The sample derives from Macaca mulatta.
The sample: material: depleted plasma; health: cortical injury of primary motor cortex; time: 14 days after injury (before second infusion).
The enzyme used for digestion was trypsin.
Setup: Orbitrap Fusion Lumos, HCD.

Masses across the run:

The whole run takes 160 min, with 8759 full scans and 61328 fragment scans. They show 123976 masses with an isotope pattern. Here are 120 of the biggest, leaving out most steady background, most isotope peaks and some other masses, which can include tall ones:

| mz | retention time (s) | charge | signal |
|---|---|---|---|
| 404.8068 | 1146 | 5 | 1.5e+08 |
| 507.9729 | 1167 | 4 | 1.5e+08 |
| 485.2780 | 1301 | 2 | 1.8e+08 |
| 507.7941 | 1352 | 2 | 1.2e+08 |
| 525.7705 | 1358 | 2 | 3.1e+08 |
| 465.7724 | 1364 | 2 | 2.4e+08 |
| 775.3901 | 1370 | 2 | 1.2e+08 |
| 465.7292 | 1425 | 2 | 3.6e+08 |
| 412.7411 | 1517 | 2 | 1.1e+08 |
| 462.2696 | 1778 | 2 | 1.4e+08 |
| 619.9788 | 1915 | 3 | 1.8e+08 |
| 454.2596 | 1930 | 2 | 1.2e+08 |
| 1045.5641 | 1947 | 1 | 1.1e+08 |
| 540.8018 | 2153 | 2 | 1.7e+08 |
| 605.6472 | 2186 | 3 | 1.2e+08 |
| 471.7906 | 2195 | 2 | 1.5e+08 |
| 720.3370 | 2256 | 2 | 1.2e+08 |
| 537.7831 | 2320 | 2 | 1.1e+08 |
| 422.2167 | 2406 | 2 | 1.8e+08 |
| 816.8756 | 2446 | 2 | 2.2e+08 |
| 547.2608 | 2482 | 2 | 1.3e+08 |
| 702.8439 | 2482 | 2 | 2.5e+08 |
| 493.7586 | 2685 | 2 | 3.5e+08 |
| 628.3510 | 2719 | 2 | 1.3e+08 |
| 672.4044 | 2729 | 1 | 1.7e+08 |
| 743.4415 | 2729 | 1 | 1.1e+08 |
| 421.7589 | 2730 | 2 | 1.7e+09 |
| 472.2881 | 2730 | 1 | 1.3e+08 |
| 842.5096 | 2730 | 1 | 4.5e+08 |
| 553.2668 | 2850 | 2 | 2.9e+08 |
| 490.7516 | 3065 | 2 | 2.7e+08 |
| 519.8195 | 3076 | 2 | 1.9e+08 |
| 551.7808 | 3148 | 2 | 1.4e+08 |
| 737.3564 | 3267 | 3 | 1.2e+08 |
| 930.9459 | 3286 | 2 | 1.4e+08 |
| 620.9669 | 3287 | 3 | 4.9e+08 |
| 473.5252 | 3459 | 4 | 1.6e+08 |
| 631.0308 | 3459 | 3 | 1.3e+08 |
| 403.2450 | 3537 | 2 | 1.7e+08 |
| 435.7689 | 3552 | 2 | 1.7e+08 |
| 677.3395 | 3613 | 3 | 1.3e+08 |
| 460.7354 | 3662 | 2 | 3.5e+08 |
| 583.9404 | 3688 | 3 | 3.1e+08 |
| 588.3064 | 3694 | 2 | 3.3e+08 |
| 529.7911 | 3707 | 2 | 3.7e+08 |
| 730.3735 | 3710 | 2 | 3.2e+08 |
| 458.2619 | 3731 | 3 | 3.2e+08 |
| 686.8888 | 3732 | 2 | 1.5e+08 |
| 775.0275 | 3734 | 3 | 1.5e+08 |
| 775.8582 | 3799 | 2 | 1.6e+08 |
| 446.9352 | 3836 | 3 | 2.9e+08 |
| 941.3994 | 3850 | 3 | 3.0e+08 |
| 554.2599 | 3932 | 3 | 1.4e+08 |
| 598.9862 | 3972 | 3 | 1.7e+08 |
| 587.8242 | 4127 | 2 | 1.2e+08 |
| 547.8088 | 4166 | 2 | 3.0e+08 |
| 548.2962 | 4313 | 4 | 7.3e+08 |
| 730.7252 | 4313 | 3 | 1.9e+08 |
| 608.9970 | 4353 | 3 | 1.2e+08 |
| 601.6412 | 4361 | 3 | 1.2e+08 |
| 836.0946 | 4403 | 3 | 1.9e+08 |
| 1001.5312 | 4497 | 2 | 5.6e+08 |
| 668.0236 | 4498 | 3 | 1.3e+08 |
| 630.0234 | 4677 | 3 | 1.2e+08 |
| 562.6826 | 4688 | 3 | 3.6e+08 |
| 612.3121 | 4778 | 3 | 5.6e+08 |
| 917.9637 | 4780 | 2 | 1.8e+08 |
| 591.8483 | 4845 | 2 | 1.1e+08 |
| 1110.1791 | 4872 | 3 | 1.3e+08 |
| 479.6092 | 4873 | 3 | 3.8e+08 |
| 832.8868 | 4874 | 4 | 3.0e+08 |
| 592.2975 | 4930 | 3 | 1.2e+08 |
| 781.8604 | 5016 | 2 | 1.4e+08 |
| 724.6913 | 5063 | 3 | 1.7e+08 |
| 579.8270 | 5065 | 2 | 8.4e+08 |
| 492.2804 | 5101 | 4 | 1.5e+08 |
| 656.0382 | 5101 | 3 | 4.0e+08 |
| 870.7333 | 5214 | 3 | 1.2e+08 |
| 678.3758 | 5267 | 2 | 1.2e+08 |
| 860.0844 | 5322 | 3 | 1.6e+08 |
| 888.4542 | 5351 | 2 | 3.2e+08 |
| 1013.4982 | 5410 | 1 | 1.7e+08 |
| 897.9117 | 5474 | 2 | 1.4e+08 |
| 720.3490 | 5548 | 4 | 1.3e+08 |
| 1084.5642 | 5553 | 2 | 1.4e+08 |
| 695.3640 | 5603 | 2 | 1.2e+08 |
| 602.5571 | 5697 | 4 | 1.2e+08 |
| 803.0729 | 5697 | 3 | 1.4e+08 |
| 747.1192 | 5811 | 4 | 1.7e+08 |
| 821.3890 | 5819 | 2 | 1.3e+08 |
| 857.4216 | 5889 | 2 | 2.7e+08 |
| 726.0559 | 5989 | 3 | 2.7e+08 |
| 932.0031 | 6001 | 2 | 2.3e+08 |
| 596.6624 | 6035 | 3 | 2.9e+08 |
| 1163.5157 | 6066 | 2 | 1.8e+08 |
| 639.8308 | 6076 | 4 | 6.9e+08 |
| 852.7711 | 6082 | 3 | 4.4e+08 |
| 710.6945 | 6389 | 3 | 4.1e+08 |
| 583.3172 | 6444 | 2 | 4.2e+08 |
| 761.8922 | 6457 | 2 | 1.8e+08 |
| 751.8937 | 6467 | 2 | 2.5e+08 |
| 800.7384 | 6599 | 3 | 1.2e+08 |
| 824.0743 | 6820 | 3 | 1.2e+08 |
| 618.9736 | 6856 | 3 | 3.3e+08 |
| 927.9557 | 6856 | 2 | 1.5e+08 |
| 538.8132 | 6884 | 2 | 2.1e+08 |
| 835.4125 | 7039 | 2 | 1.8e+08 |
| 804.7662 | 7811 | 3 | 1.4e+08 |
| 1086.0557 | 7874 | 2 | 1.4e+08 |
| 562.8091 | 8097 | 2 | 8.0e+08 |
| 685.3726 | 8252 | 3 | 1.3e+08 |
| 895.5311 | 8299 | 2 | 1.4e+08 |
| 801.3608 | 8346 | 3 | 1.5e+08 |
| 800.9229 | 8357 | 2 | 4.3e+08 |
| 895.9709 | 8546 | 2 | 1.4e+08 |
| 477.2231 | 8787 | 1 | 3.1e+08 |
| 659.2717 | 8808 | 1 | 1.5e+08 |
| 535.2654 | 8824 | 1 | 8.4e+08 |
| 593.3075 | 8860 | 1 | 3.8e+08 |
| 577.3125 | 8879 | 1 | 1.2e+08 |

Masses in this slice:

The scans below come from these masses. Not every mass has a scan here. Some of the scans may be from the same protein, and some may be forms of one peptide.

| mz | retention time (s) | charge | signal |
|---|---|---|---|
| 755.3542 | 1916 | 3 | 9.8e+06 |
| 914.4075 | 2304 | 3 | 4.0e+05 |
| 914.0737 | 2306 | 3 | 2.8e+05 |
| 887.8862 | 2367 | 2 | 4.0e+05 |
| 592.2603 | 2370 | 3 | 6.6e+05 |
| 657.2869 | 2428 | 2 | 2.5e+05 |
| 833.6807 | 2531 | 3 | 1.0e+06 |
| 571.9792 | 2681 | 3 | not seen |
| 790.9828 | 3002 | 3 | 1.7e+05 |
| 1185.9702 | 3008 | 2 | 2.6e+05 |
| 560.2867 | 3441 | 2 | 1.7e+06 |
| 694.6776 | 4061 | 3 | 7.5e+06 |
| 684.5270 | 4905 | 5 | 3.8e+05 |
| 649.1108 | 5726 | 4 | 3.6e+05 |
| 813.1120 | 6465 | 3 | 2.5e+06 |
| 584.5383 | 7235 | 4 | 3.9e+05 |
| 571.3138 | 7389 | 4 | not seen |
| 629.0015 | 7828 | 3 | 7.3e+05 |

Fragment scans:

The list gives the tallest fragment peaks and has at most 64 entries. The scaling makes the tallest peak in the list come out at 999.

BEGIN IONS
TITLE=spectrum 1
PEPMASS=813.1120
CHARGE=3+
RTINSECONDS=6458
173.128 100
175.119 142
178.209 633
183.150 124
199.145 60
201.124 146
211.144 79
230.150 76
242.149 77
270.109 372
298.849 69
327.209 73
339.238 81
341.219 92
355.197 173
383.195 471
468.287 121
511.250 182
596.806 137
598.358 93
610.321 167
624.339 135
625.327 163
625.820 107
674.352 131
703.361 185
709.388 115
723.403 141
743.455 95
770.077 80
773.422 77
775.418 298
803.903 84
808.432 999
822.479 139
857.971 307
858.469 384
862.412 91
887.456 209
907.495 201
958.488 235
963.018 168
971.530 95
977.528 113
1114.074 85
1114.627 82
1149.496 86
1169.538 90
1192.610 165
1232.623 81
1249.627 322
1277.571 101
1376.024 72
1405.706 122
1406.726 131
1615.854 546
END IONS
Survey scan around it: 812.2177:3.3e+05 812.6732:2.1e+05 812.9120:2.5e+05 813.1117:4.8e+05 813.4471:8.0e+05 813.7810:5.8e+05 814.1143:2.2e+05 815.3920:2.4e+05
Identified fragments: y_1 +R = 175.119, y_5 = 674.352, y_6 +V = 773.422, y_7 +N = 887.456, y_8 +A = 958.488, y_10 +PH = 1192.610, y_10++ = 596.806, y_11 +G = 1249.627, y_11++ = 625.327, y_13 +GV = 1405.706, y_13++ = 703.361, y_15 +PI = 1615.854, y_15++ = 808.432, y_16++ +V = 857.971, y_17++ +V = 907.495, y_18++ +Q = 971.530, y_21++ +GDI = 1114.074, y_22+++ +P = 775.418, b_2 +LP = 211.144, b_4 +GD = 383.195, b_6 +IQ = 624.339, b_7 +V = 723.403, b_8 +V = 822.479, y_11-NH3 = 1232.623, y_18-NH3++ = 963.018, a_2 = 183.150, a_4 = 355.197, internal VV = 199.145, internal IQ = 242.149, internal PGD = 270.109, internal IQV = 341.219, internal PGDIQ = 511.250, internal PGDIQV = 610.321, y_16++ 13C = 858.469
Proposed peptide: LPGDIQVVPIGVGPHANVQELER
Confidence in the match: very high, 99%

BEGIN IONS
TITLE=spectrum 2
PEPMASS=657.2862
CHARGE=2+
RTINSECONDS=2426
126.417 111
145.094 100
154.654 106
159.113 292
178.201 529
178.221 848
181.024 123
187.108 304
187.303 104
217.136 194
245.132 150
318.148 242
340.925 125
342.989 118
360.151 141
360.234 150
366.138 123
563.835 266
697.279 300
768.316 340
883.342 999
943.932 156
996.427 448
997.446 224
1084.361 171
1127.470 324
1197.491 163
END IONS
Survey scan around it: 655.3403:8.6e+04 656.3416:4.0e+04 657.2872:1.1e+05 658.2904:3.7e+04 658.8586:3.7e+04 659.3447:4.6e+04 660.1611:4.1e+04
Identified fragments: y_5 = 697.279, y_6 +A = 768.316, y_7 +D = 883.342, y_8 +I = 996.427, y_9 +M = 1127.470, b_2 +SV = 187.108, b_3 +M = 318.148, a_2 = 159.113, internal MI-CO = 217.136, internal MI = 245.132
Proposed peptide: SVMIDAC(+57.02)TTC(+57.02)R
Confidence in the match: very high, 99%

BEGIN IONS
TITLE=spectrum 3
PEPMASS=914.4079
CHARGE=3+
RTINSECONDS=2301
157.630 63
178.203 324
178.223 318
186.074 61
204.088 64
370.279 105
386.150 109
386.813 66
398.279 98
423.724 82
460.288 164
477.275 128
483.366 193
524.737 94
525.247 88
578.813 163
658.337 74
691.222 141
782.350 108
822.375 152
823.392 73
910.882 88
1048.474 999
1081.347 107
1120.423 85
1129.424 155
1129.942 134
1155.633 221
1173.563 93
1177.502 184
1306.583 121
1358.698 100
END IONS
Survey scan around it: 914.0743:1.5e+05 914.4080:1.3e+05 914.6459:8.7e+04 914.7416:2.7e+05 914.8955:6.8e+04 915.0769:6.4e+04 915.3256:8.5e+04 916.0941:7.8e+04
Identified fragments: y_4 = 460.288, y_7 +C(+57.02)SD = 822.375, y_9 +PE = 1048.474, y_9++ = 524.737, y_10 +E = 1177.502, y_19++ = 1129.424, b_3 +IKK = 370.279, b_4 +I = 483.366, b_10 = 1173.563, b_13++ +TC(+57.02)E = 782.350, y_19-H2O++ = 1120.423
Proposed peptide: IKKIPGTC(+57.02)C(+57.02)DTC(+57.02)EEPEC(+57.02)SDITAR picked at isotope +1
Confidence in the match: high, 90%

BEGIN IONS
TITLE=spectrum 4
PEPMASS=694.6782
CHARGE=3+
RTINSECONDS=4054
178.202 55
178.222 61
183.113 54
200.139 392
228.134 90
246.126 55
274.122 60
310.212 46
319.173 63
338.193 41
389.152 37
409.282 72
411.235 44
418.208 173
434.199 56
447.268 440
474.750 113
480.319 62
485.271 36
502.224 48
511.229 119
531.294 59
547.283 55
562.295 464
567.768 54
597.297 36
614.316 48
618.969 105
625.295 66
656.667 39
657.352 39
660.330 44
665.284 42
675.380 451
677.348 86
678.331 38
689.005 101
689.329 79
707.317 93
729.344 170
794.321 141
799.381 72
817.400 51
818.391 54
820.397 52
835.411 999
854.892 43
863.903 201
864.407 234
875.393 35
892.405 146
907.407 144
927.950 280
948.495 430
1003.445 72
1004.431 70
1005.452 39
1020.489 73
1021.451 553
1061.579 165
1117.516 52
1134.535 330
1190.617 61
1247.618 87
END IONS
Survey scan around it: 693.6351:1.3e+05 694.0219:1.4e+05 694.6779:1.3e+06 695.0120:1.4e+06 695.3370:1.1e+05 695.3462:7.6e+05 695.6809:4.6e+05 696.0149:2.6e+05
Identified fragments: y_7 = 835.411, y_7++ = 418.208, y_8 +L = 948.495, y_8++ = 474.750, y_9 +L = 1061.579, y_9++ = 531.294, b_10 = 1021.451, b_11 +L = 1134.535, b_12 +L = 1247.618, y_7-H2O = 817.400, y_7-NH3 = 818.391, b_10-H2O = 1003.445, precursor-NH3+++ = 689.005
Proposed peptide: SEIGSSMSEILLSQVTNMR
Confidence in the match: low, 60%

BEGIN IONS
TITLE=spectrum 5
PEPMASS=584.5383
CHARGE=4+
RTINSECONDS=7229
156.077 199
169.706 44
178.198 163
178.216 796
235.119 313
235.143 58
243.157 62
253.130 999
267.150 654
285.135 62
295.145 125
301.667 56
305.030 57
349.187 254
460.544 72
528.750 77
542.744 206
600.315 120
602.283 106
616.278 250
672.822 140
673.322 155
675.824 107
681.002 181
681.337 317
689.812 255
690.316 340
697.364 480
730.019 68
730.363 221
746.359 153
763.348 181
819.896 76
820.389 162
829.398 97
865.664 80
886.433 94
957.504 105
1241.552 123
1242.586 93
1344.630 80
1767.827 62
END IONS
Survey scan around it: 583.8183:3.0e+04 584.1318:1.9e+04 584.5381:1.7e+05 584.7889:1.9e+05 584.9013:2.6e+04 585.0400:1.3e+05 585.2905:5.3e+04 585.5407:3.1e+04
Identified fragments: y_5 = 600.315, y_6 +P = 697.364, y_6++ = 349.187, b_11 = 1241.552
Proposed peptide: LGSQQDQEEPEVQGLPDPGRR
Confidence in the match: low, 60%

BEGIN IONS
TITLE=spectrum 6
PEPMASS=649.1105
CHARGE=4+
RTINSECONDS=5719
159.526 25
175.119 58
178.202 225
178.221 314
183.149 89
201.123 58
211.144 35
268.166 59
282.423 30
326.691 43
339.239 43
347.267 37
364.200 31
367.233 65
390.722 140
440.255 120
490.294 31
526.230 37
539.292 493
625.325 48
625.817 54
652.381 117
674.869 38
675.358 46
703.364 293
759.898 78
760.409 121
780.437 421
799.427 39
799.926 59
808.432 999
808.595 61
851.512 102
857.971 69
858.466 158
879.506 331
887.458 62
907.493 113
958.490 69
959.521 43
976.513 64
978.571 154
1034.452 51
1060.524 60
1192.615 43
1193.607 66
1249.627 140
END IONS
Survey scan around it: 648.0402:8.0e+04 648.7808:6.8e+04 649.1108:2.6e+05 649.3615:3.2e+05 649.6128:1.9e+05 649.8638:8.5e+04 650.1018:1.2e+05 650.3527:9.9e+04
Compared with scan 1, this peptide measures about 156.10 Da heavier. The peaks in common include that scan's y_8, y_10, y_11, y_11++, y_13++, y_15++, y_16++ and y_17++. Shifted by that mass: scan 1's b_4 to 539.292 (b_5 here), b_6 to 780.437 (b_7 here), b_7 to 879.506 (b_8 here), b_8 to 978.571 (b_9 here).
Identified fragments: y_1 +R = 175.119, y_7 = 887.458, y_8 +A = 958.490, y_10 +PH = 1192.615, y_11 +G = 1249.627, y_11++ = 625.325, y_13++ +GV = 703.364, y_14++ +I = 759.898, y_15++ +P = 808.432, y_16++ +V = 857.971, y_17++ +V = 907.493, b_5 = 539.292, b_6 +I = 652.381, b_6++ = 326.691, b_7 +Q = 780.437, b_7++ = 390.722, b_8 +V = 879.506, b_8++ = 440.255, b_9 +V = 978.571, y_15-H2O++ = 799.427, y_15-NH3++ = 799.926, a_8 = 851.512, internal LP-CO = 183.149, internal LP = 211.144, internal LPG = 268.166, internal VPIG = 367.233
Proposed peptide: RLPGDIQVVPIGVGPHANVQELER
Confidence in the match: very high, 99%

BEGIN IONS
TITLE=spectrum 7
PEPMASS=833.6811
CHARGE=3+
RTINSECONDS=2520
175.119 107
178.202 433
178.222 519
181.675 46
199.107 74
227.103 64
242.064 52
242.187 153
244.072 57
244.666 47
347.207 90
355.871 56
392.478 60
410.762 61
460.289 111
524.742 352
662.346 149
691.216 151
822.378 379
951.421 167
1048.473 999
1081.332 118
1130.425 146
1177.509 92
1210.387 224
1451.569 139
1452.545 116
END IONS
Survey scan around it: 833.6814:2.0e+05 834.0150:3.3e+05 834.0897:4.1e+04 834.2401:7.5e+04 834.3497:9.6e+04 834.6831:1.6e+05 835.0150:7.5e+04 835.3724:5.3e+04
Identified fragments: y_1 +R = 175.119, y_3 +TA = 347.207, y_4 +I = 460.289, y_6 +SD = 662.346, y_7 +C(+57.02) = 822.378, y_8 +E = 951.421, y_9 +P = 1048.473, y_9++ = 524.742, y_10 +E = 1177.509, b_2 +KI = 242.187, b_12 = 1451.569, internal EP-CO = 199.107, internal EP = 227.103, internal PGTC(+57.02)C(+57.02)D = 691.216
Proposed peptide: KIPGTC(+57.02)C(+57.02)DTC(+57.02)EEPEC(+57.02)SDITAR
Confidence in the match: high, 90%

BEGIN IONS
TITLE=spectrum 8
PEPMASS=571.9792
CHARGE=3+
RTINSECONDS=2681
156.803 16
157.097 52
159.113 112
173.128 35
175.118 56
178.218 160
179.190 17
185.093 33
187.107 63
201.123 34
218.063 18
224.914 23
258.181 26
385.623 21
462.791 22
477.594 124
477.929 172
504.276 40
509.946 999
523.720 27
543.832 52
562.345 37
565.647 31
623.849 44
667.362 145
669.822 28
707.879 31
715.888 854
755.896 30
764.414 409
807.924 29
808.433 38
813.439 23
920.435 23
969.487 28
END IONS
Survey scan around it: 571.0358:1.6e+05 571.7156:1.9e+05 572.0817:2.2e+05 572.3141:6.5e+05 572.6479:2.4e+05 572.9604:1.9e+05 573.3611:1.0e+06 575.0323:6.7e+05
Identified fragments: y_1 +R = 175.118, y_9++ = 543.832, y_10++ +C(+57.02) = 623.849, y_11++ +S = 667.362, y_12++ +P = 715.888, y_12+++ = 477.594, y_13++ +P = 764.414, y_13+++ = 509.946, y_14++ +S = 807.924, b_2 +VS = 187.107, y_13-NH3++ = 755.896, a_2 = 159.113, internal SP-CO = 157.097, internal SP = 185.093, y_12+++ 13C = 477.929, y_14++ 13C = 808.433
Proposed peptide: VSPPSC(+57.02)PPHRLPTLR
Confidence in the match: very high, 99%

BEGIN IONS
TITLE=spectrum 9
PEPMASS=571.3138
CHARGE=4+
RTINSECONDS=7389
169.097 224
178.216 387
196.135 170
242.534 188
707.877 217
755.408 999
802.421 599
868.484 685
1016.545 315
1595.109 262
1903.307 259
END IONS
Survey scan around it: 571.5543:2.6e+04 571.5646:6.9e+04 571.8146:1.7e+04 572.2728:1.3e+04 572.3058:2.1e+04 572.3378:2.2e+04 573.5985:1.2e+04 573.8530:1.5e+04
Identified fragments: y_7 = 802.421, y_9 +TL = 1016.545, y_13++ = 707.877, b_6 = 755.408, b_7 +L = 868.484, internal PA = 169.097
Proposed peptide: LQRIEDLPAMVTLGNSFLHK
Confidence in the match: low, 60%

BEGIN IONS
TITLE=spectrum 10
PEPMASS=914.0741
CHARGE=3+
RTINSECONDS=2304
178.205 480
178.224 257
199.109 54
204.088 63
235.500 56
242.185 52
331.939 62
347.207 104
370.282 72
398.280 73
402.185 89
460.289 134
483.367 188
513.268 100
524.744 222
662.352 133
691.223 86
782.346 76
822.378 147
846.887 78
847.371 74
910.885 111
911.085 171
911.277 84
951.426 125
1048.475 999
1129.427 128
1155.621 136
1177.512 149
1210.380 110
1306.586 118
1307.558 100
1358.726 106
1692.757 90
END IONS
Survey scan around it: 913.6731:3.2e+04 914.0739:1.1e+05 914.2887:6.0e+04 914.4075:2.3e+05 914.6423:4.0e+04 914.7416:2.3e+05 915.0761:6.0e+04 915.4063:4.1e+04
Compared with scan 7, the neutral mass is about 241.18 Da heavier. The peaks in common include that scan's y_3, y_4, y_6, y_7, y_8, y_9, y_9++ and y_10. Shifted by that mass: that scan's b_2 to 483.367 (b_4 here), b_12 to 1692.757 (b_14 here).
Identified fragments: y_3 +TAR = 347.207, y_4 +I = 460.289, y_6 +SD = 662.352, y_7 +C(+57.02) = 822.378, y_8 +E = 951.426, y_9 +P = 1048.475, y_9++ = 524.744, y_10 +E = 1177.512, y_19++ = 1129.427, b_2 +IK = 242.185, b_3 +K = 370.282, b_4 +I = 483.367, b_13++ = 782.346, b_14 +E = 1692.757, b_14++ = 846.887, internal PGTC(+57.02)C(+57.02)D = 691.223
Proposed peptide: IKKIPGTC(+57.02)C(+57.02)DTC(+57.02)EEPEC(+57.02)SDITAR
Confidence in the match: high, 90%

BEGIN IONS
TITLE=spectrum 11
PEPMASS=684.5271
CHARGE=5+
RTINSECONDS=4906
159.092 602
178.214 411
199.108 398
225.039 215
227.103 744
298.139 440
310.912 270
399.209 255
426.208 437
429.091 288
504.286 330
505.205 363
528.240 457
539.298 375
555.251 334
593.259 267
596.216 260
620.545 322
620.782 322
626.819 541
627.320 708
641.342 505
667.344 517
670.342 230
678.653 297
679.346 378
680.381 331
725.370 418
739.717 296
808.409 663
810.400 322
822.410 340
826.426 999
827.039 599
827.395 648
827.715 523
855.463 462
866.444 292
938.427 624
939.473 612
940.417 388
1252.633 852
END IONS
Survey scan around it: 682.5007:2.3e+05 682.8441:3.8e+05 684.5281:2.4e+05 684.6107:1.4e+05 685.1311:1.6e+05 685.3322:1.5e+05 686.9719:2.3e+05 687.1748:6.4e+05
Identified fragments: y_3 +SHR = 399.209, y_5 +LE = 641.342, y_7 +TL = 855.463, y_11 = 1252.633, y_11++ = 626.819, y_21+++ = 827.039, b_4 = 426.208, b_5 +I = 539.298, b_6 +W = 725.370, b_7 +T = 826.426, b_7-H2O = 808.409, imm(W) = 159.092, y_11++ 13C = 627.320
Proposed peptide: RPGDIWTLPDQC(+57.02)HTVTC(+57.02)QPDGQTLLESHR picked at isotope +1
Confidence in the match: high, 90%

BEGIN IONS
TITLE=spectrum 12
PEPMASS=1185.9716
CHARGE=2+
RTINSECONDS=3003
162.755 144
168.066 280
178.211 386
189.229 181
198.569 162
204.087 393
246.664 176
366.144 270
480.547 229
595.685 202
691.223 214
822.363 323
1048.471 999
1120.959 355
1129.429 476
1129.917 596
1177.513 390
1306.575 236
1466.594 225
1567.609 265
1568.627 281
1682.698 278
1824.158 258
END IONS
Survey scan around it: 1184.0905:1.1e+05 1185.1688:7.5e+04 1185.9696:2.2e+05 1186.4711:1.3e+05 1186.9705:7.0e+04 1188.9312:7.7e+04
Against scan 7, the neutral mass is about 128.09 Da lighter. Shared peaks include that scan's y_7, y_9 and y_10.
Identified fragments: y_7 = 822.363, y_9 +PE = 1048.471, y_10 +E = 1177.513, y_11 +E = 1306.575, y_12 +C(+57.02) = 1466.594, y_13 +T = 1567.609, y_19++ = 1129.429
Proposed peptide: IPGTC(+57.02)C(+57.02)DTC(+57.02)EEPEC(+57.02)SDITAR
Confidence in the match: high, 90%

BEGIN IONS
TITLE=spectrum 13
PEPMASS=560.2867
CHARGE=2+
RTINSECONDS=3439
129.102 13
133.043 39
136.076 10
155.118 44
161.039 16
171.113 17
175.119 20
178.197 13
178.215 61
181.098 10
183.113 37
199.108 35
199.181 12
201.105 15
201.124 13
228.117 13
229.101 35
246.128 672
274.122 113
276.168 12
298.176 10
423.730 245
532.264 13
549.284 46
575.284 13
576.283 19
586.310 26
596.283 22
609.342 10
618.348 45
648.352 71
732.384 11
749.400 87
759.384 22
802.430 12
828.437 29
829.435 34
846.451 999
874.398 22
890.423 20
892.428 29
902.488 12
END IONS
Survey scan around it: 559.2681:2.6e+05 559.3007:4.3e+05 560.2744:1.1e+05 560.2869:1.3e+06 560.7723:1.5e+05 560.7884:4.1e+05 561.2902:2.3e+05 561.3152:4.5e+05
Identified fragments: y_1 +R = 175.119, y_4 +C(+57.02)TI = 549.284, y_5 +V = 648.352, y_6 +T = 749.400, y_7 +P = 846.451, y_7++ = 423.730, b_2 +C(+57.02)L = 274.122, y_7-H2O = 828.437, a_1 = 133.043, a_2 = 246.128, internal PT-CO = 171.113, internal PT-H2O = 181.098, internal TV-H2O = 183.113, internal PT = 199.108, internal TV = 201.124, internal PTV = 298.176
Proposed peptide: C(+57.02)LPTVC(+57.02)TIR
Confidence in the match: very high, 99%

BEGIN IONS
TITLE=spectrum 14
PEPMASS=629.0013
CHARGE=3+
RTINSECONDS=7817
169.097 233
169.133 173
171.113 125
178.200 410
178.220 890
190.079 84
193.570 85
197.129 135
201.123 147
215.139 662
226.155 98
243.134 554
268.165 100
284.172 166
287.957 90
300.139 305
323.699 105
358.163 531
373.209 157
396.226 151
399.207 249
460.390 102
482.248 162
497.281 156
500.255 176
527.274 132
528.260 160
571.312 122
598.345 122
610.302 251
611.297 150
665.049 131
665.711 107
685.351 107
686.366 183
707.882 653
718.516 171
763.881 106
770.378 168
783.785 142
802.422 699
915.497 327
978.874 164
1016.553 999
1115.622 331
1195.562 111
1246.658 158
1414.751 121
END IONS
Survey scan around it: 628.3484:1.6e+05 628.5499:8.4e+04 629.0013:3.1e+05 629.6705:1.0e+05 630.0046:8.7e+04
Identified fragments: y_2 +HK = 284.172, y_6++ = 373.209, y_7 +G = 802.422, y_8 +L = 915.497, y_9 +T = 1016.553, y_10 +V = 1115.622, y_11 +M = 1246.658, y_13 +PA = 1414.751, y_13++ = 707.882, b_2 +IE = 243.134, b_3 +D = 358.163, b_7 = 770.378, a_2 = 215.139, internal PA = 169.097, internal LG = 171.113, internal VT = 201.123, internal PAM = 300.139, internal PAMV = 399.207, internal PAMVT = 500.255
Proposed peptide: IEDLPAMVTLGNSFLHK
Confidence in the match: very high, 99%

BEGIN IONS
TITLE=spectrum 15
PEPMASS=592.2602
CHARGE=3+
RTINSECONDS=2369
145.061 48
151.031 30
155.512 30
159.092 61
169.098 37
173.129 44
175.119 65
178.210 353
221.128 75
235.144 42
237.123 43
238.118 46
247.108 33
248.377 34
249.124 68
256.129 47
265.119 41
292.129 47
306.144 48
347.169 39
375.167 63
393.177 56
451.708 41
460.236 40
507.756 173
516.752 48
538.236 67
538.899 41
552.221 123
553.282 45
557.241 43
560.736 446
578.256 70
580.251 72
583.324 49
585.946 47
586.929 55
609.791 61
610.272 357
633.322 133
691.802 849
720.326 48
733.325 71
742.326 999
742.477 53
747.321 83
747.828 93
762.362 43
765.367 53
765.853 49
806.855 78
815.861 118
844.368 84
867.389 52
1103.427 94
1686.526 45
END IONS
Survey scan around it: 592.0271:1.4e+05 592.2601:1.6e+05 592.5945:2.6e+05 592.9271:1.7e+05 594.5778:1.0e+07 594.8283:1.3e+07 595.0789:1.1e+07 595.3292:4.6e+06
Identified fragments: y_1 +R = 175.119, y_9++ = 560.736, y_10++ +V = 610.272, y_11++ +Y = 691.802, y_12++ +T = 742.326, y_13++ +F = 815.861, y_14++ +G = 844.368, b_2 +SG = 145.061, b_3 +F = 292.129, b_4 +T = 393.177, y_9-NH3++ = 552.221, y_12-H2O++ = 733.325, y_13-H2O++ = 806.855, b_4-H2O = 375.167, b_5-H2O = 538.236, internal FT-CO = 221.128, internal TY-CO = 237.123, internal TY-H2O = 247.108, internal FT = 249.124, internal TY = 265.119, internal GFT = 306.144
Proposed peptide: SGFTYVPREGEC(+57.02)C(+57.02)GR
Confidence in the match: very high, 99%

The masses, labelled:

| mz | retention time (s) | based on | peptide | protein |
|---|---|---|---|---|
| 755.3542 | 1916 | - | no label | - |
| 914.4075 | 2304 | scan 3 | IKKIPGTC(+57.02)C(+57.02)DTC(+57.02)EEPEC(+57.02)SDITAR picked at isotope +1 | VWF |
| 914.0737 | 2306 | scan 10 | IKKIPGTC(+57.02)C(+57.02)DTC(+57.02)EEPEC(+57.02)SDITAR | VWF |
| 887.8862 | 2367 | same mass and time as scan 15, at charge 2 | SGFTYVPREGEC(+57.02)C(+57.02)GR | VWF |
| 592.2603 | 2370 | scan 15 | SGFTYVPREGEC(+57.02)C(+57.02)GR | VWF |
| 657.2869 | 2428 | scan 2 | SVMIDAC(+57.02)TTC(+57.02)R | VWF |
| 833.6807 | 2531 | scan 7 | KIPGTC(+57.02)C(+57.02)DTC(+57.02)EEPEC(+57.02)SDITAR | VWF |
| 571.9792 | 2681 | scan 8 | VSPPSC(+57.02)PPHRLPTLR | VWF |
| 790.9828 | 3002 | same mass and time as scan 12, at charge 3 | IPGTC(+57.02)C(+57.02)DTC(+57.02)EEPEC(+57.02)SDITAR | VWF |
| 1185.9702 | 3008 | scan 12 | IPGTC(+57.02)C(+57.02)DTC(+57.02)EEPEC(+57.02)SDITAR | VWF |
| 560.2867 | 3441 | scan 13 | C(+57.02)LPTVC(+57.02)TIR | VWF |
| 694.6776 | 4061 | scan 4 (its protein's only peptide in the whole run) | SEIGSSMSEILLSQVTNMR (uncertain) | Transmembrane protein 260 (A0A8J8XDU7), if the peptide is right (rests on one peptide) |
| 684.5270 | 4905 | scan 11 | RPGDIWTLPDQC(+57.02)HTVTC(+57.02)QPDGQTLLESHR picked at isotope +1 | VWF |
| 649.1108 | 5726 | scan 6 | RLPGDIQVVPIGVGPHANVQELER | VWF |
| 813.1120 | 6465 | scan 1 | LPGDIQVVPIGVGPHANVQELER | VWF |
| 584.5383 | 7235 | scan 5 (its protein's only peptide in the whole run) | LGSQQDQEEPEVQGLPDPGRR (uncertain) | CARMIL3, if the peptide is right (rests on one peptide) |
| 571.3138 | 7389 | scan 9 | LQRIEDLPAMVTLGNSFLHK (uncertain) | VWF, if the peptide is right |
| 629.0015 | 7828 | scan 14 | IEDLPAMVTLGNSFLHK | VWF |

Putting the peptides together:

- Scans 1, 2, 3, 6, 7, 8, 10, 11, 12, 13, 14 and 15: 11 peptides of von Willebrand factor (VWF, A0A1D5R0L5). These scans cover residues 1744-1767, 1980-1996, 2014-2042, 2496-2510, 2605-2619, 2720-2730, 2770-2778 and 2834-2856 of its 2888 residues. Scan 9 may belong here too.